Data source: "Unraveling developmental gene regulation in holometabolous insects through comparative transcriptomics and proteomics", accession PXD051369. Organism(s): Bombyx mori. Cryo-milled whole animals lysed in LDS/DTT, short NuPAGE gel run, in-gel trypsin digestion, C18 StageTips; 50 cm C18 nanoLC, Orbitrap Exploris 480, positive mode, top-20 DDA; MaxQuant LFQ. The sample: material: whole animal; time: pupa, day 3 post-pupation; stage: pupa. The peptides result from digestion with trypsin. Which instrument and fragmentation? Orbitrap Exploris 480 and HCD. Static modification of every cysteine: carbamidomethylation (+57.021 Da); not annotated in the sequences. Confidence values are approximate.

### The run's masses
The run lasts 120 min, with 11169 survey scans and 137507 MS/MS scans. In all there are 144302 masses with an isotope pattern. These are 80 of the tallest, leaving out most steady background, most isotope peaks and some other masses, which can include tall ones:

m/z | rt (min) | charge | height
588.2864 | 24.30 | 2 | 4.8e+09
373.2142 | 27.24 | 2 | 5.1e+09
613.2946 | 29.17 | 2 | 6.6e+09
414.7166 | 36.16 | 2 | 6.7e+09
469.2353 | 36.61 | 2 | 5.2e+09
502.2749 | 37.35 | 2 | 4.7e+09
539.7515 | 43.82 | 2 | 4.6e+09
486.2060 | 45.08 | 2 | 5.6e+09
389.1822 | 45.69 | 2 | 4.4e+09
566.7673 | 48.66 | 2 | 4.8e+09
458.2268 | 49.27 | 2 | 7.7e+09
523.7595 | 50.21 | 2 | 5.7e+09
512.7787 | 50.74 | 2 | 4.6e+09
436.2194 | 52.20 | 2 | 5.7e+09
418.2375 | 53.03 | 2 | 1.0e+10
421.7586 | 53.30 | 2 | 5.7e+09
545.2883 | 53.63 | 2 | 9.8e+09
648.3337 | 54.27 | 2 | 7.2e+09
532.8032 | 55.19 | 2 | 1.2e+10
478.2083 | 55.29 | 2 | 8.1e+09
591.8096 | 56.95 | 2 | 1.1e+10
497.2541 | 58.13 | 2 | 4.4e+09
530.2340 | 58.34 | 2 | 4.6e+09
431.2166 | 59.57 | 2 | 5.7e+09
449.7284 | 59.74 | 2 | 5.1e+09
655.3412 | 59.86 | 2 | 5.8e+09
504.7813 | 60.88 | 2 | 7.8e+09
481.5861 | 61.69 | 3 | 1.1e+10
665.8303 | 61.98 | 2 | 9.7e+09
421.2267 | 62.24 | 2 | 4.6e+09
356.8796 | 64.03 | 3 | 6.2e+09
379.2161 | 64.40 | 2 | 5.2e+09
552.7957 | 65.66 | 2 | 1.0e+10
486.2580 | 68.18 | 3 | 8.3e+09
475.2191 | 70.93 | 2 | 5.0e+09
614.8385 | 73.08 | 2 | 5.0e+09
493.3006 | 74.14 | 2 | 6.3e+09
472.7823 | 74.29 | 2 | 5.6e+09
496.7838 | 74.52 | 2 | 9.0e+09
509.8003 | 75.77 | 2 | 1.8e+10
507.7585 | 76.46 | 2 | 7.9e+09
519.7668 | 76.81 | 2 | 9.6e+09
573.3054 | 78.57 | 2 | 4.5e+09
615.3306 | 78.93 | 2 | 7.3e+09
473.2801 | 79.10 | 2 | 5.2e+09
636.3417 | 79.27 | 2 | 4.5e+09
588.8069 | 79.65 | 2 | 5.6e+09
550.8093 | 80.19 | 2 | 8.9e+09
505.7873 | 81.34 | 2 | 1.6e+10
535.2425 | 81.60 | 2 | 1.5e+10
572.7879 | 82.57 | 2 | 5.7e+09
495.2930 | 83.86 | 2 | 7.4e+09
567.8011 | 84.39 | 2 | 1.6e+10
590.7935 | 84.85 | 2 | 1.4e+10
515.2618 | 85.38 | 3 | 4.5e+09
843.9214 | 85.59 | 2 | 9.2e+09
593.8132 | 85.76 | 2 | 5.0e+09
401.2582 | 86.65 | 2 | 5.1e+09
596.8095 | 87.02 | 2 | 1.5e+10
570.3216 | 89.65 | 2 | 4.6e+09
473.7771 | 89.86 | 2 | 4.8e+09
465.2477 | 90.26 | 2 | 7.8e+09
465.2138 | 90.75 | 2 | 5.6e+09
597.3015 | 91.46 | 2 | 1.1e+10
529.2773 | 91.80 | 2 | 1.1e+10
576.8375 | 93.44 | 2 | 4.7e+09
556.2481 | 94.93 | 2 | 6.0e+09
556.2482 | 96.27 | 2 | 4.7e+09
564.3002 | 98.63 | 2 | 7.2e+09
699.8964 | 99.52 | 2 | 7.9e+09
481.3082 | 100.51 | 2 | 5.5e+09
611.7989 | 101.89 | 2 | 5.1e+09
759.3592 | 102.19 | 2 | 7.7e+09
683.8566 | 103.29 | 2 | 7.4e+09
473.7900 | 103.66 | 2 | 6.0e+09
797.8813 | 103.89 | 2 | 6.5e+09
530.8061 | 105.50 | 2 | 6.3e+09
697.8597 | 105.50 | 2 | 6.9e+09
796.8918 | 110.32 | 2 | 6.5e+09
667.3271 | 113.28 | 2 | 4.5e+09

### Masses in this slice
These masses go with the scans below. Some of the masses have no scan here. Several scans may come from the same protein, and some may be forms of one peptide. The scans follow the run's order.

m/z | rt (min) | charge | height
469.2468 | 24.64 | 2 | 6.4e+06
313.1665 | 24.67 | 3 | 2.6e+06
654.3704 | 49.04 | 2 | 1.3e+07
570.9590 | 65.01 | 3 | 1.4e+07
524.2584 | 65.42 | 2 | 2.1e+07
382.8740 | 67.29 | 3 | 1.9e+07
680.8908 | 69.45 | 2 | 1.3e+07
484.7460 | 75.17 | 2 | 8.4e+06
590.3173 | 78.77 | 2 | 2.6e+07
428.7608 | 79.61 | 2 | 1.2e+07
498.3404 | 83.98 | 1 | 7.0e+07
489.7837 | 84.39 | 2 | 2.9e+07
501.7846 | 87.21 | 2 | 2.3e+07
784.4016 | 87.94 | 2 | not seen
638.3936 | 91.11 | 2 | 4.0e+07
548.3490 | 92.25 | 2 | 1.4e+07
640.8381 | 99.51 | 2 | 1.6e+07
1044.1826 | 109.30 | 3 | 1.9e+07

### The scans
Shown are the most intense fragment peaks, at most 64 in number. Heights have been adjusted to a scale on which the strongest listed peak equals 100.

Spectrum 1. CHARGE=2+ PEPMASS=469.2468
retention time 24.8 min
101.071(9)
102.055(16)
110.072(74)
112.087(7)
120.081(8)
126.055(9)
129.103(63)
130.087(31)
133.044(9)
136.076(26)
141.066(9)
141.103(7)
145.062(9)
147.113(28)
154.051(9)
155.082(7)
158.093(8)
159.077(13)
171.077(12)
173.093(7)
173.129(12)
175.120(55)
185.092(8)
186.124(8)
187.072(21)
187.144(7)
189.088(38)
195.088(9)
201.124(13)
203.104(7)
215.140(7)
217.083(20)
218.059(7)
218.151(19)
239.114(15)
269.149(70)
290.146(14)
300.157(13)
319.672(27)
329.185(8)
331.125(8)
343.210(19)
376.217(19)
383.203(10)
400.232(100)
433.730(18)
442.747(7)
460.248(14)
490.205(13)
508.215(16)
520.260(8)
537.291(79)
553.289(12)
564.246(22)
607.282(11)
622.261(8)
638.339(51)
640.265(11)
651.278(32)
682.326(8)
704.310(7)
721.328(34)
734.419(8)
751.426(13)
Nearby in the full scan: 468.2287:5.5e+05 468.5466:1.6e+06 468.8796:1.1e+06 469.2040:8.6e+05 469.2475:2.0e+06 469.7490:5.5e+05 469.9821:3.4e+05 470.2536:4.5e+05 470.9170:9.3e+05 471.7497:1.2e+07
Peaks accounted for: 110.072 (imm. H); 112.087 (imm. R-NH3); 155.082 (internal GP); 158.093 (y1-NH3); 159.077 (a2); 175.120 (y1); 187.072 (b2); 187.144 (internal LT-CO); 195.088 (internal HG); 215.140 (internal LT); 239.114 (internal TH); 269.149 (y5²⁺); 300.157 (b3); 319.672 (y6²⁺); 343.210 (y3); 376.217 (y7²⁺); 383.203 (y4-NH3); 400.232 (y4); 433.730 (y8²⁺); 537.291 (y5); 638.339 (y6); 751.426 (y7)
Best candidate: ADLTHGPAR
Confidence: 99%
Other candidates: n/a

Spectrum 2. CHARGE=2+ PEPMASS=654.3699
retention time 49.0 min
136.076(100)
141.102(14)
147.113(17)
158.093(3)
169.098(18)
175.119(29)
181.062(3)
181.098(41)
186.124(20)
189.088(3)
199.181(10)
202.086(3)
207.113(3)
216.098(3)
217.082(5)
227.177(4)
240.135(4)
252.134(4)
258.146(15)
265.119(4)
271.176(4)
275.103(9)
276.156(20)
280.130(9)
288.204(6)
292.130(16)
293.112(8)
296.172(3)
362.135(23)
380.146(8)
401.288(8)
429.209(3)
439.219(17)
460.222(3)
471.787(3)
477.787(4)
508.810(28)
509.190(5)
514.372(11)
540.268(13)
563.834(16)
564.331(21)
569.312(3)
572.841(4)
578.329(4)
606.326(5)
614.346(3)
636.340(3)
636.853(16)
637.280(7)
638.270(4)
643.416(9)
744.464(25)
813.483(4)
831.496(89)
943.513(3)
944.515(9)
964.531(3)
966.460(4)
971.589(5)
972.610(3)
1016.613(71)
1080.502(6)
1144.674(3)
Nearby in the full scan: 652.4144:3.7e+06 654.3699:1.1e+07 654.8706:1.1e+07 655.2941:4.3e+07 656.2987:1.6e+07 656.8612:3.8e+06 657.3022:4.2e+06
Peaks accounted for: none
Best candidate: no peptide assigned

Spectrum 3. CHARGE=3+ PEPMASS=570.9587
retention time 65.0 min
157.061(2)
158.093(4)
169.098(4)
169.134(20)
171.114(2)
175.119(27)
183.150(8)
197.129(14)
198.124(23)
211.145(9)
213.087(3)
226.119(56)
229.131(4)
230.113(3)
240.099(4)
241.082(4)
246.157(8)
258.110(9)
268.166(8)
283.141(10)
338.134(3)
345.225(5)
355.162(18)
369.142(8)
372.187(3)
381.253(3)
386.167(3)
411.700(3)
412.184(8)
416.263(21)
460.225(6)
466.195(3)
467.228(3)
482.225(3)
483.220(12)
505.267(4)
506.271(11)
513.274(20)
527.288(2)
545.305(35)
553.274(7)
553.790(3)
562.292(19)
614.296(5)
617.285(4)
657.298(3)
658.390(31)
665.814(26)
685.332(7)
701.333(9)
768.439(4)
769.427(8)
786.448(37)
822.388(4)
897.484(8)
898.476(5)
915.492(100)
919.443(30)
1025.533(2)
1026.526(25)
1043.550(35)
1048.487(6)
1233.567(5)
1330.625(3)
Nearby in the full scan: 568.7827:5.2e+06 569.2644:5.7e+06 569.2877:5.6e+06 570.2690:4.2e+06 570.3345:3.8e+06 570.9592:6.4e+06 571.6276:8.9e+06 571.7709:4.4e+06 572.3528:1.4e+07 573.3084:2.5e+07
Peaks accounted for: 158.093 (y1-NH3); 175.119 (y1); 183.150 (a2); 211.145 (b2); 226.119 (internal APG); 268.166 (internal PVA); 283.141 (internal PGQ); 355.162 (internal QEP); 381.253 (b4); 411.700 (y6²⁺); 412.184 (internal PGQE); 460.225 (y7²⁺); 467.228 (y3); 614.296 (y4); 617.285 (y10²⁺); 657.298 (y11-NH3²⁺); 665.814 (y11²⁺); 685.332 (y5); 701.333 (y12²⁺); 822.388 (y6); 919.443 (y7); 1048.487 (y8); 1233.567 (y10); 1330.625 (y11)
Best candidate: LPVAPGQEPHAFYER
Confidence: 99%
Other candidates: n/a

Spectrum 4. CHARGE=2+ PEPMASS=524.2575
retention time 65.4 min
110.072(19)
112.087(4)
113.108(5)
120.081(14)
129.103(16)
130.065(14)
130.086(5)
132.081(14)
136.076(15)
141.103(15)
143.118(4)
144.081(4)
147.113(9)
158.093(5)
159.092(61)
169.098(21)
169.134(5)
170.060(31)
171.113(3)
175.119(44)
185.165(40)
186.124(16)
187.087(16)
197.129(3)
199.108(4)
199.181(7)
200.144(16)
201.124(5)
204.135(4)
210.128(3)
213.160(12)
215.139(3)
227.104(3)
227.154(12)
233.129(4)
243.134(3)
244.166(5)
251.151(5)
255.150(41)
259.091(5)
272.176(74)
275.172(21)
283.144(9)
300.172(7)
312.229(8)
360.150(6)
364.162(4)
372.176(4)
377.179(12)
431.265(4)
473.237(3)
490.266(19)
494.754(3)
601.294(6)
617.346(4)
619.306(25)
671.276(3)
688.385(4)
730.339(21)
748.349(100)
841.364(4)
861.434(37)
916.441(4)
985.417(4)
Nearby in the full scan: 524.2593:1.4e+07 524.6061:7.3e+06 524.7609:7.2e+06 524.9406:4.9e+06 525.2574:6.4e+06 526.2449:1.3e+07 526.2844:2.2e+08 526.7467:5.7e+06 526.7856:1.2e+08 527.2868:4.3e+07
Peaks accounted for: 112.087 (imm. R-NH3); 158.093 (y1-NH3); 159.092 (imm. W); 175.119 (y1); 201.124 (internal LS); 215.139 (internal IE-CO); 243.134 (internal IE); 259.091 (internal EE); 272.176 (a2); 300.172 (b2); 360.150 (y3-NH3); 372.176 (internal IEE); 377.179 (y3); 473.237 (y4-NH3); 490.266 (y4); 601.294 (y5-H2O); 619.306 (y5); 730.339 (y6-H2O); 748.349 (y6); 861.434 (y7)
Best candidate: WIEELSDR
Confidence: 99%
Other candidates: n/a

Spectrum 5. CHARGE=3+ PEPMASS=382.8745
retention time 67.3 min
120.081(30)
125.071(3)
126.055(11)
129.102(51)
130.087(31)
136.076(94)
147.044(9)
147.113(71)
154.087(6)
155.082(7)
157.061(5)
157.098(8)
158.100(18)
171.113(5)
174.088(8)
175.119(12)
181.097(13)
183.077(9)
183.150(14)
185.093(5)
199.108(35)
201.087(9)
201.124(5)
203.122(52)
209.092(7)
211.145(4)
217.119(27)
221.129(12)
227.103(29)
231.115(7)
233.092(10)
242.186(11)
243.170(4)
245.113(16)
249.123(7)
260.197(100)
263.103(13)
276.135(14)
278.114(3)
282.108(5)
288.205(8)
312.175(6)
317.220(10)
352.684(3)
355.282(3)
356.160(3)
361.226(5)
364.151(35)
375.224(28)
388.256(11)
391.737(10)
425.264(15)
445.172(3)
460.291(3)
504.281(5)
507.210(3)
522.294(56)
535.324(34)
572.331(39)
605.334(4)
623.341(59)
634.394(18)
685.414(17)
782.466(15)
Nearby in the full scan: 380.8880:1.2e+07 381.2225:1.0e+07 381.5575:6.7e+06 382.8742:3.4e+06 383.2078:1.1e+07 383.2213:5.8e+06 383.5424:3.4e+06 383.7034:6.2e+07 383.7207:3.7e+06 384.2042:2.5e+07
Peaks accounted for: 120.081 (imm. F); 136.076 (imm. Y); 175.119 (y1); 278.114 (b2); 288.205 (y2); 391.737 (y6²⁺); 425.264 (y3); 445.172 (b4-NH3); 572.331 (y4); 685.414 (y5); 782.466 (y6)
Best candidate: YNSPIFHLR
Confidence: 99%
Other candidates: n/a
Likely interfering peptide: MVFAGLK, charge 2, m/z 383.22; its peaks: 147.113 (y1); 231.115 (b2); 260.197 (y2); 317.220 (y3); 388.256 (y4); 535.324 (y5); 634.394 (y6)

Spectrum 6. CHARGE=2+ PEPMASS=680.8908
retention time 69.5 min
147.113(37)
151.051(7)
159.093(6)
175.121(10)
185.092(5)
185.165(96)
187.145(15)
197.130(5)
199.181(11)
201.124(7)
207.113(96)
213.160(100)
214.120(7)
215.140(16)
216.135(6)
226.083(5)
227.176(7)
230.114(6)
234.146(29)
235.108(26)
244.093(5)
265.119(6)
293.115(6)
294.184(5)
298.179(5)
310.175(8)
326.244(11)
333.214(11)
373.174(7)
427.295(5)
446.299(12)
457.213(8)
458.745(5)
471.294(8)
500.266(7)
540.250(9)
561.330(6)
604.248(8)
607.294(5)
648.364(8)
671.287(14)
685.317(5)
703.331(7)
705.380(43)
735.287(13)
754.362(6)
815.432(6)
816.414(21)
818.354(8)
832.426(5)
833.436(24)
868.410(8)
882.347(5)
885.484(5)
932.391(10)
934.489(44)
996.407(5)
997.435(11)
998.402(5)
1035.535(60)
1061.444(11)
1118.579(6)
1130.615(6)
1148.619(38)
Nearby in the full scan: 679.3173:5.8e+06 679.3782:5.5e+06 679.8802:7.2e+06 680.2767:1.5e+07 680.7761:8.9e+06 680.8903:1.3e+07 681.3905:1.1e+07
Peaks accounted for: 147.113 (y1); 185.165 (a2); 187.145 (internal LT-CO); 197.130 (internal LT-H2O); 199.181 (internal LL-CO); 213.160 (b2); 215.140 (internal LT); 216.135 (y2-H2O); 227.176 (internal LL); 230.114 (internal TQ); 234.146 (y2); 326.244 (b3); 333.214 (y3); 373.174 (internal GSDL); 427.295 (b4); 446.299 (y4); 458.745 (y9-H2O²⁺); 561.330 (y5); 648.364 (y6); 705.380 (y7); 815.432 (y8-H2O); 816.414 (y8-NH3); 833.436 (y8); 934.489 (y9); 1035.535 (y10); 1130.615 (y11-H2O); 1148.619 (y11)
Best candidate: VLLTTQGSDLVSK
Confidence: 99%
Other candidates: n/a

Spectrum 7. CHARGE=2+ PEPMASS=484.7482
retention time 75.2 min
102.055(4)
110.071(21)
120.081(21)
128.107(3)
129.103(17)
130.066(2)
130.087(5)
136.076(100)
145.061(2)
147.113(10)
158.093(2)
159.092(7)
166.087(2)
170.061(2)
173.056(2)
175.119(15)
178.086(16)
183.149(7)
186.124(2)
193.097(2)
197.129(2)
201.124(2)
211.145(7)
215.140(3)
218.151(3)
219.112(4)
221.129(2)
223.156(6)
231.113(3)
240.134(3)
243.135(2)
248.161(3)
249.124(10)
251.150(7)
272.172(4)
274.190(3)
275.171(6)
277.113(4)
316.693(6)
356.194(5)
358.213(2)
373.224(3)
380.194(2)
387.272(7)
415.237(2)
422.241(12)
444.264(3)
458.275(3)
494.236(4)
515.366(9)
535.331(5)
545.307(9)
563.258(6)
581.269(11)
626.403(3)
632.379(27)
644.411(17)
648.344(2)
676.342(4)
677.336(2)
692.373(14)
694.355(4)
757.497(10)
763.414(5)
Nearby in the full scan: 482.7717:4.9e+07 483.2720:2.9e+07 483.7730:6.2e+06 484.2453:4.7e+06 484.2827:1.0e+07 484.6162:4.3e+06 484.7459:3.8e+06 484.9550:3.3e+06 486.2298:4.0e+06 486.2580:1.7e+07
Peaks accounted for: 120.081 (imm. F); 129.103 (y1-H2O); 130.087 (y1-NH3); 136.076 (imm. Y); 145.061 (a2); 147.113 (y1); 173.056 (b2); 183.149 (internal PL-CO); 201.124 (y2-NH3); 211.145 (internal PL); 218.151 (y2); 275.171 (y3); 316.693 (y6²⁺); 358.213 (internal PLF); 415.237 (internal PLFG); 422.241 (y4); 535.331 (y5); 632.379 (y6)
Best candidate: DGYPLFGAK at M+1
Confidence: 99%
Other candidates: n/a

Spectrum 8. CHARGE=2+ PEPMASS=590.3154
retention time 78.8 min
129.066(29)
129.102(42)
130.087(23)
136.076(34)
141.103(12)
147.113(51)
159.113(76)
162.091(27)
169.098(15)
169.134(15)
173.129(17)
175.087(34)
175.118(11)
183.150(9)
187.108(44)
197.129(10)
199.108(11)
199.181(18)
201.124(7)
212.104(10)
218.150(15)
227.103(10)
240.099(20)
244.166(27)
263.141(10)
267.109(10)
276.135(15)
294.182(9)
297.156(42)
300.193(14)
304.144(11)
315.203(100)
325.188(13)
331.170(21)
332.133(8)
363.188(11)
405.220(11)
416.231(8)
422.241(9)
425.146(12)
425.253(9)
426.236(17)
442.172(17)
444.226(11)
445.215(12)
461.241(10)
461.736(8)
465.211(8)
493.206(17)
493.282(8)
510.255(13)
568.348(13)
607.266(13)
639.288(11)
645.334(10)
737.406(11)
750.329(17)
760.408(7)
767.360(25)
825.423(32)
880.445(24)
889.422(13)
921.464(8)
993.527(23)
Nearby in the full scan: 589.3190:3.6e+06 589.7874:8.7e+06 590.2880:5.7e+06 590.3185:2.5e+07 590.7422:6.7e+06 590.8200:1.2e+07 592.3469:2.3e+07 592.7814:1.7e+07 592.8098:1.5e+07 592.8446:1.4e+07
Peaks accounted for: 129.102 (y1-H2O); 130.087 (y1-NH3); 147.113 (y1); 159.113 (a2); 169.098 (b2-H2O); 187.108 (b2); 300.193 (b3); 363.188 (y3); 510.255 (y4); 750.329 (y6-NH3); 767.360 (y6); 880.445 (y7); 993.527 (y8)
Best candidate: SVLIQEFTDK
Confidence: 99%
Other candidates: n/a

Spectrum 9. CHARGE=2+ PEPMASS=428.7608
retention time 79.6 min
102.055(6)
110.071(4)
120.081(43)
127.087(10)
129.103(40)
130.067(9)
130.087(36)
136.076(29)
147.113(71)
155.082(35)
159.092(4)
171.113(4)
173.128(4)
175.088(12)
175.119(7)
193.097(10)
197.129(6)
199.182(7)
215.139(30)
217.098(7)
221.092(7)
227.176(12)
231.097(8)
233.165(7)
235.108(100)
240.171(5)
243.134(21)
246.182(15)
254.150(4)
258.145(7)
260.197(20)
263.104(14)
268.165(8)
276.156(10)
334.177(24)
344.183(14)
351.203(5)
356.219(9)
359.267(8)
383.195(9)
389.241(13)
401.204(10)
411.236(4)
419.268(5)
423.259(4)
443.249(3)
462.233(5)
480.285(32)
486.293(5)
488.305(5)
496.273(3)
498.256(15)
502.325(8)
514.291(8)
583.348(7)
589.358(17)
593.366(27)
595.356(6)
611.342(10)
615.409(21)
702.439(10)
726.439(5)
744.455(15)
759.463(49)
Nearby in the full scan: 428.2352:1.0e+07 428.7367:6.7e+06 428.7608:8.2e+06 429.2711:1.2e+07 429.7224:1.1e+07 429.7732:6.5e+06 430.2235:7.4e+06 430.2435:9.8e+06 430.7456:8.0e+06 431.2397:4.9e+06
Peaks accounted for: none
Best candidate: unidentified

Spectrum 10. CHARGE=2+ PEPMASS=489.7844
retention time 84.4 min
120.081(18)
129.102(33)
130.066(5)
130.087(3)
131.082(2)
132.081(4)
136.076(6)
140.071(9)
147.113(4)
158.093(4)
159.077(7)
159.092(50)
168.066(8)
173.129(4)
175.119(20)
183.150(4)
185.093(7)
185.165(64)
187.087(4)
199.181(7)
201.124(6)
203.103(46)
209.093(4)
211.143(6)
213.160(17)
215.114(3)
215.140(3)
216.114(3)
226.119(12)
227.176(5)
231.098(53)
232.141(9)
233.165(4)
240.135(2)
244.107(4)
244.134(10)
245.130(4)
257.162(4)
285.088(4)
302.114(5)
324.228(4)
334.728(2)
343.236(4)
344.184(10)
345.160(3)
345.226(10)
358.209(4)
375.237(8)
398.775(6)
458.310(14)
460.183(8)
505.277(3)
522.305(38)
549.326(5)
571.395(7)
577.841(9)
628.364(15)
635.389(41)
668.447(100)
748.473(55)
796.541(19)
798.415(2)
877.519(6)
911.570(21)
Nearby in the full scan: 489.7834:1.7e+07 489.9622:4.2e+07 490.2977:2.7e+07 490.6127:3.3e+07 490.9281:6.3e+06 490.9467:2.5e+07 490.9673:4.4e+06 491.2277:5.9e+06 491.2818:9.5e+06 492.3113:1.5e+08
Peaks accounted for: 120.081 (imm. F); 158.093 (y1-NH3); 175.119 (y1); 203.103 (a2); 231.098 (b2); 257.162 (y2-NH3); 344.184 (b3); 358.209 (y3-NH3); 375.237 (y3); 505.277 (y4-NH3); 522.305 (y4); 635.389 (y5); 748.473 (y6); 877.519 (y7)
Best candidate: TELLFTVR
Confidence: 99%
Other candidates: n/a
Likely interfering peptide: LVTGWDKPIIIGR, charge 3, m/z 489.96; its peaks: 213.160 (b2); 232.141 (y2); 345.226 (y3); 458.310 (y4); 571.395 (y5); 668.447 (y6); 796.541 (y7); 911.570 (y8)

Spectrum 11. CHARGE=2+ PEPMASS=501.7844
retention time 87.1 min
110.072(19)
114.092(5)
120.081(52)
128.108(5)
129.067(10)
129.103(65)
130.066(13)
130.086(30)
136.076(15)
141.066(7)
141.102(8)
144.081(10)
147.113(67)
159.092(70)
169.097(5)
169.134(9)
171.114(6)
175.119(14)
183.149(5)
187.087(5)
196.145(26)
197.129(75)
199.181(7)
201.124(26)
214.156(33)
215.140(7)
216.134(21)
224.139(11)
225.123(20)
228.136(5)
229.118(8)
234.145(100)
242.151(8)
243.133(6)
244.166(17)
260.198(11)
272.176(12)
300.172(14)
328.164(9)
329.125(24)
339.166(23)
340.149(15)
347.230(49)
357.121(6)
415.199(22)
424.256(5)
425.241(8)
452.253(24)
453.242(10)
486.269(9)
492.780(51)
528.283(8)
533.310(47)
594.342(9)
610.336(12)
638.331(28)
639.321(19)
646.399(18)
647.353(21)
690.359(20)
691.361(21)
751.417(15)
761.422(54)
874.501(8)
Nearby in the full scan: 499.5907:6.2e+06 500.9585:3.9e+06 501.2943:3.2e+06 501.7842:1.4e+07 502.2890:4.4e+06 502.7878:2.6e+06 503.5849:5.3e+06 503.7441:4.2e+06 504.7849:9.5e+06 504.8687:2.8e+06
Peaks accounted for: 129.103 (y1-H2O); 130.086 (y1-NH3); 147.113 (y1); 159.092 (imm. W); 201.124 (internal LS); 214.156 (a2); 216.134 (y2-H2O); 224.139 (b2-H2O); 225.123 (b2-NH3); 229.118 (internal LD); 234.145 (y2); 242.151 (b2); 272.176 (internal LW-CO); 300.172 (internal LW); 339.166 (b3-H2O); 340.149 (b3-NH3); 347.230 (y3); 415.199 (internal DLW); 452.253 (b4-H2O); 492.780 (precursor-H2O²⁺); 528.283 (internal LDLW); 533.310 (y4); 638.331 (b5-H2O); 639.321 (b5-NH3); 646.399 (y5); 751.417 (b6-H2O); 761.422 (y6); 874.501 (y7)
Best candidate: QLDLWLSK
Confidence: 99%
Other candidates: n/a

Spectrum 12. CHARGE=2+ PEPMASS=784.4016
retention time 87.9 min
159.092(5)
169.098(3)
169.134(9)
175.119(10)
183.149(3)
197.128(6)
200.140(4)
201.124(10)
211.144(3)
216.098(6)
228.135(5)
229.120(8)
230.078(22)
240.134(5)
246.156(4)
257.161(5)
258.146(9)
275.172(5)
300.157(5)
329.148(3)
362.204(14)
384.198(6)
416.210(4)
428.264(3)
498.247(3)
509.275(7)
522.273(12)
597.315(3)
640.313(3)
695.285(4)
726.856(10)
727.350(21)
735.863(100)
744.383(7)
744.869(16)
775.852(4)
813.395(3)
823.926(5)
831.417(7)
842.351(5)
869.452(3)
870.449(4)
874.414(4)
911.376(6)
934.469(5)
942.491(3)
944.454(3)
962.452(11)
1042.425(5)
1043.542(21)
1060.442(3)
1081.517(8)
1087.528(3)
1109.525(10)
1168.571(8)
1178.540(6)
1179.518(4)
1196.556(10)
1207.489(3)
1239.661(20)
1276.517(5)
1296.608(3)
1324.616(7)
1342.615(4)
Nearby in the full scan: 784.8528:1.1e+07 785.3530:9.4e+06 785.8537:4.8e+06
Peaks accounted for: 175.119 (y1); 230.078 (b2); 329.148 (b3); 522.273 (y9²⁺); 1043.542 (y9); 1239.661 (y11)
Best candidate: DNVPVPADEIETLR
Confidence: 40%
Other candidates: anything else (60%)

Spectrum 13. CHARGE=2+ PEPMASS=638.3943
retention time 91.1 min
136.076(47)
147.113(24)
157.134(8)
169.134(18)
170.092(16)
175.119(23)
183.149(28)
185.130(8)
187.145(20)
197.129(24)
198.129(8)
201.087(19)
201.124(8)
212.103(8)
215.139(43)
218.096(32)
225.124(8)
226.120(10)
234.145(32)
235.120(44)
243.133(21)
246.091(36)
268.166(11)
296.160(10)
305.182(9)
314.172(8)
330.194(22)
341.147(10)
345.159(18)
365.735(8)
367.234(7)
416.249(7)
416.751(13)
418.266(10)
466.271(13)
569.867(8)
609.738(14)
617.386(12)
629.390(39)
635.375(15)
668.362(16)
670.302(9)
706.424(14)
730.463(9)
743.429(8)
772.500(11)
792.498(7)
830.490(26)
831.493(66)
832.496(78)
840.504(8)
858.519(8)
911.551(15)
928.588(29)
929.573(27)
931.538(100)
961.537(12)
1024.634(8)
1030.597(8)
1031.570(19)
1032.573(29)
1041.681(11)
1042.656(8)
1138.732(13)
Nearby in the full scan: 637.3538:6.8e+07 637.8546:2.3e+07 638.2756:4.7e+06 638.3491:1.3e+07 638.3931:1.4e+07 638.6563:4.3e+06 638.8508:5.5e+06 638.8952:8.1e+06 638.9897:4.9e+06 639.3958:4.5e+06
Peaks accounted for: 147.113 (y1); 234.145 (y2); 235.120 (b2); 268.166 (internal PIG); 330.194 (b3-H2O); 365.735 (b7²⁺); 367.234 (internal PIGV); 418.266 (y4); 569.867 (y11²⁺); 617.386 (b6); 629.390 (precursor-H2O²⁺); 730.463 (b7); 772.500 (y7); 840.504 (b8-H2O); 858.519 (b8); 911.551 (b9-H2O); 928.588 (y9); 929.573 (b9); 1024.634 (b10-H2O); 1041.681 (y10); 1042.656 (b10); 1138.732 (y11)
Best candidate: HPIGVLLQAISK
Confidence: 99%
Other candidates: n/a

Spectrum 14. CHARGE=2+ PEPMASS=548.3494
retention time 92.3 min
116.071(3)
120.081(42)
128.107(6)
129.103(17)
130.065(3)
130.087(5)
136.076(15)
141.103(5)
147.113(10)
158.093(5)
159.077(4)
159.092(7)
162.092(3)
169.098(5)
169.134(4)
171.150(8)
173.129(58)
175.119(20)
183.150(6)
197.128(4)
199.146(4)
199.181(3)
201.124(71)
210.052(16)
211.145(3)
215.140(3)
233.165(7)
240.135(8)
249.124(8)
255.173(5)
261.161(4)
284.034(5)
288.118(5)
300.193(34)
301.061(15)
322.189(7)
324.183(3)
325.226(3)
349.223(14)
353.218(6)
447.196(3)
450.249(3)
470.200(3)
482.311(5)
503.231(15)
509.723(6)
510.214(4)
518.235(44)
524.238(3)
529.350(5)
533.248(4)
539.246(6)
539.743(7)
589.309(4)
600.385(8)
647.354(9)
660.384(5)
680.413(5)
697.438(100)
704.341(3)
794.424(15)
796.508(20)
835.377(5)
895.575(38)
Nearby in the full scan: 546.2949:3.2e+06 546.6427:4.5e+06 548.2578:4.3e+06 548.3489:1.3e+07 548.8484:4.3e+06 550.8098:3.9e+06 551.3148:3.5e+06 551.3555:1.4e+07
Peaks accounted for: 141.103 (internal PA-CO); 158.093 (y1-NH3); 169.098 (internal PA); 169.134 (internal VP-CO); 171.150 (internal VV-CO); 173.129 (a2); 175.119 (y1); 197.128 (internal VP); 199.146 (internal VV); 201.124 (b2); 240.135 (internal PAA); 300.193 (b3); 349.223 (y7²⁺); 353.218 (internal PAAL); 529.350 (y5); 600.385 (y6); 680.413 (y7-NH3); 697.438 (y7); 796.508 (y8); 895.575 (y9)
Best candidate: TVVVPAALLGR
Confidence: 99%
Other candidates: n/a

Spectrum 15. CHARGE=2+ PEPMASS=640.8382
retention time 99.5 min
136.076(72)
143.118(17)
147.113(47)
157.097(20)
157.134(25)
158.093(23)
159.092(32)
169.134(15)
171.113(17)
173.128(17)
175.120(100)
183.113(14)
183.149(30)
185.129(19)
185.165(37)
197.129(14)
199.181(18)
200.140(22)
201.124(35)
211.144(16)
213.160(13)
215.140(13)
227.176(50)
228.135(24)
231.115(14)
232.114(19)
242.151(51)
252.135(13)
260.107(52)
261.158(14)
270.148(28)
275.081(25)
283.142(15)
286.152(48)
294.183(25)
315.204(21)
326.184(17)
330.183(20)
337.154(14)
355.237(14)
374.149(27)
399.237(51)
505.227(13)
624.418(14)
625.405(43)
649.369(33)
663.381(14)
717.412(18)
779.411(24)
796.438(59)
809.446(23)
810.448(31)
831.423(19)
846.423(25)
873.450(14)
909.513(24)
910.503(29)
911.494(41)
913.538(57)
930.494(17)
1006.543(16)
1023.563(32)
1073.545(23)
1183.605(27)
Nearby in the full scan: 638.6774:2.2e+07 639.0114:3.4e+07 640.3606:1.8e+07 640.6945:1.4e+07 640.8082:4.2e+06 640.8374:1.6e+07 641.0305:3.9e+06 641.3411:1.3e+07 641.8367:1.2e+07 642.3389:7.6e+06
Peaks accounted for: none
Best candidate: no reliable match

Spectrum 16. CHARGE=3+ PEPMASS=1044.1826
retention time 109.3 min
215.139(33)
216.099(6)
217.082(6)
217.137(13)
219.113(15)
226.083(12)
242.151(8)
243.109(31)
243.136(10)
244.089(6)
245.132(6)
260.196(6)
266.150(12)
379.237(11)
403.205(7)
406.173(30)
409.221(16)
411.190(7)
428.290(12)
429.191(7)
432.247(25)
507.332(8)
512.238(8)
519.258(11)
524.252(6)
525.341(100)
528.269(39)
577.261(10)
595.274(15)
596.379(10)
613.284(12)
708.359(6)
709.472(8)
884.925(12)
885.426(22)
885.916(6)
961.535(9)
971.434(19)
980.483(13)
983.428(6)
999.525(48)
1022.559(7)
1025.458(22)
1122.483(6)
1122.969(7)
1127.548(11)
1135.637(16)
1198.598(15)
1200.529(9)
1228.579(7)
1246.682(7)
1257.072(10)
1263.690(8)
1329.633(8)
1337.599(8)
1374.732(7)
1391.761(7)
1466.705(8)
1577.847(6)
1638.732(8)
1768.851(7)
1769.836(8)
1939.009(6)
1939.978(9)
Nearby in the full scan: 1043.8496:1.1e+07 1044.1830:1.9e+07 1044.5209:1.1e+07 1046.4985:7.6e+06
Peaks accounted for: 217.137 (a2); 245.132 (b2); 885.426 (y8-NH3); 999.525 (y9); 1939.009 (y18)
Best candidate: MLTN(+0.98)ISECLKPGGYFFGTIPNANEIVSR at M+1
Confidence: 50%
Other candidates: MLTNISECLKPGGYFFGTIPNANEIVSR at M+2 (5%); TLQEVEDELRGCTTVYVDREEAFELK at M+1 (5%); anything else (40%)

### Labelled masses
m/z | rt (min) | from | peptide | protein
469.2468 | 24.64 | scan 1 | ADLTHGPAR | Protein MEMO1 (A0A8R2AJF4)
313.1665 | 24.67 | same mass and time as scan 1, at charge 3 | ADLTHGPAR | Protein MEMO1 (A0A8R2AJF4)
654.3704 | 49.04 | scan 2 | unassigned | -
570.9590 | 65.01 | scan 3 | LPVAPGQEPHAFYER | Dynein heavy chain, cytoplasmic (A0A8R2M4E9)
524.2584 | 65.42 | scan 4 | WIEELSDR | Dynein heavy chain, cytoplasmic (A0A8R2M4E9)
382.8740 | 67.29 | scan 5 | YNSPIFHLR | mRNA cap guanine-N(7) methyltransferase (A0A8R2AFY5)
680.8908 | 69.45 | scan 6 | VLLTTQGSDLVSK | Dynein heavy chain, cytoplasmic (A0A8R2M4E9)
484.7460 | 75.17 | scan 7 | DGYPLFGAK at M+1 | mRNA cap guanine-N(7) methyltransferase (A0A8R2AFY5)
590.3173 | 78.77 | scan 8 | SVLIQEFTDK | mRNA cap guanine-N(7) methyltransferase (A0A8R2AFY5)
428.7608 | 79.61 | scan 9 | unassigned | -
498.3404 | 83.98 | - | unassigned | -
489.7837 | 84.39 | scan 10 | TELLFTVR | Dynein heavy chain, cytoplasmic (A0A8R2M4E9)
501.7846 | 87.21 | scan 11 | QLDLWLSK | Protein MEMO1 (A0A8R2AJF4)
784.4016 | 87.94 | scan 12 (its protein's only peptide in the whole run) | DNVPVPADEIETLR (only a guess) | btr175c, if the peptide is right (rests on one peptide)
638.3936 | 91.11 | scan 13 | HPIGVLLQAISK | Protein MEMO1 (A0A8R2AJF4)
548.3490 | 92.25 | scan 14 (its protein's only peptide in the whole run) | TVVVPAALLGR | MPN domain-containing protein (A0A8R2HSA5) (rests on one peptide)
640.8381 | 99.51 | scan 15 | unassigned | -
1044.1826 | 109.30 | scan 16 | MLTN(+0.98)ISECLKPGGYFFGTIPNANEIVSR at M+1 (only a guess) | mRNA cap guanine-N(7) methyltransferase (A0A8R2AFY5), if the peptide is right

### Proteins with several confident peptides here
- Scans 1, 11 and 13: 3 peptides of Protein MEMO1 (A0A8R2AJF4). These scans cover residues 23-39 and 243-254 of its 295 residues.
- Scans 3, 4, 6 and 10: 4 peptides of Dynein heavy chain, cytoplasmic (A0A8R2M4E9). These scans cover residues 4330-4337, 4352-4364 and 4640-4662 of its 4673 residues.
- Scans 5, 7 and 8: 3 peptides of mRNA cap guanine-N(7) methyltransferase (101745600, A0A8R2AFY5). These scans cover residues 57-65, 73-82 and 242-250 of its 394 residues. Scan 16 may belong here too.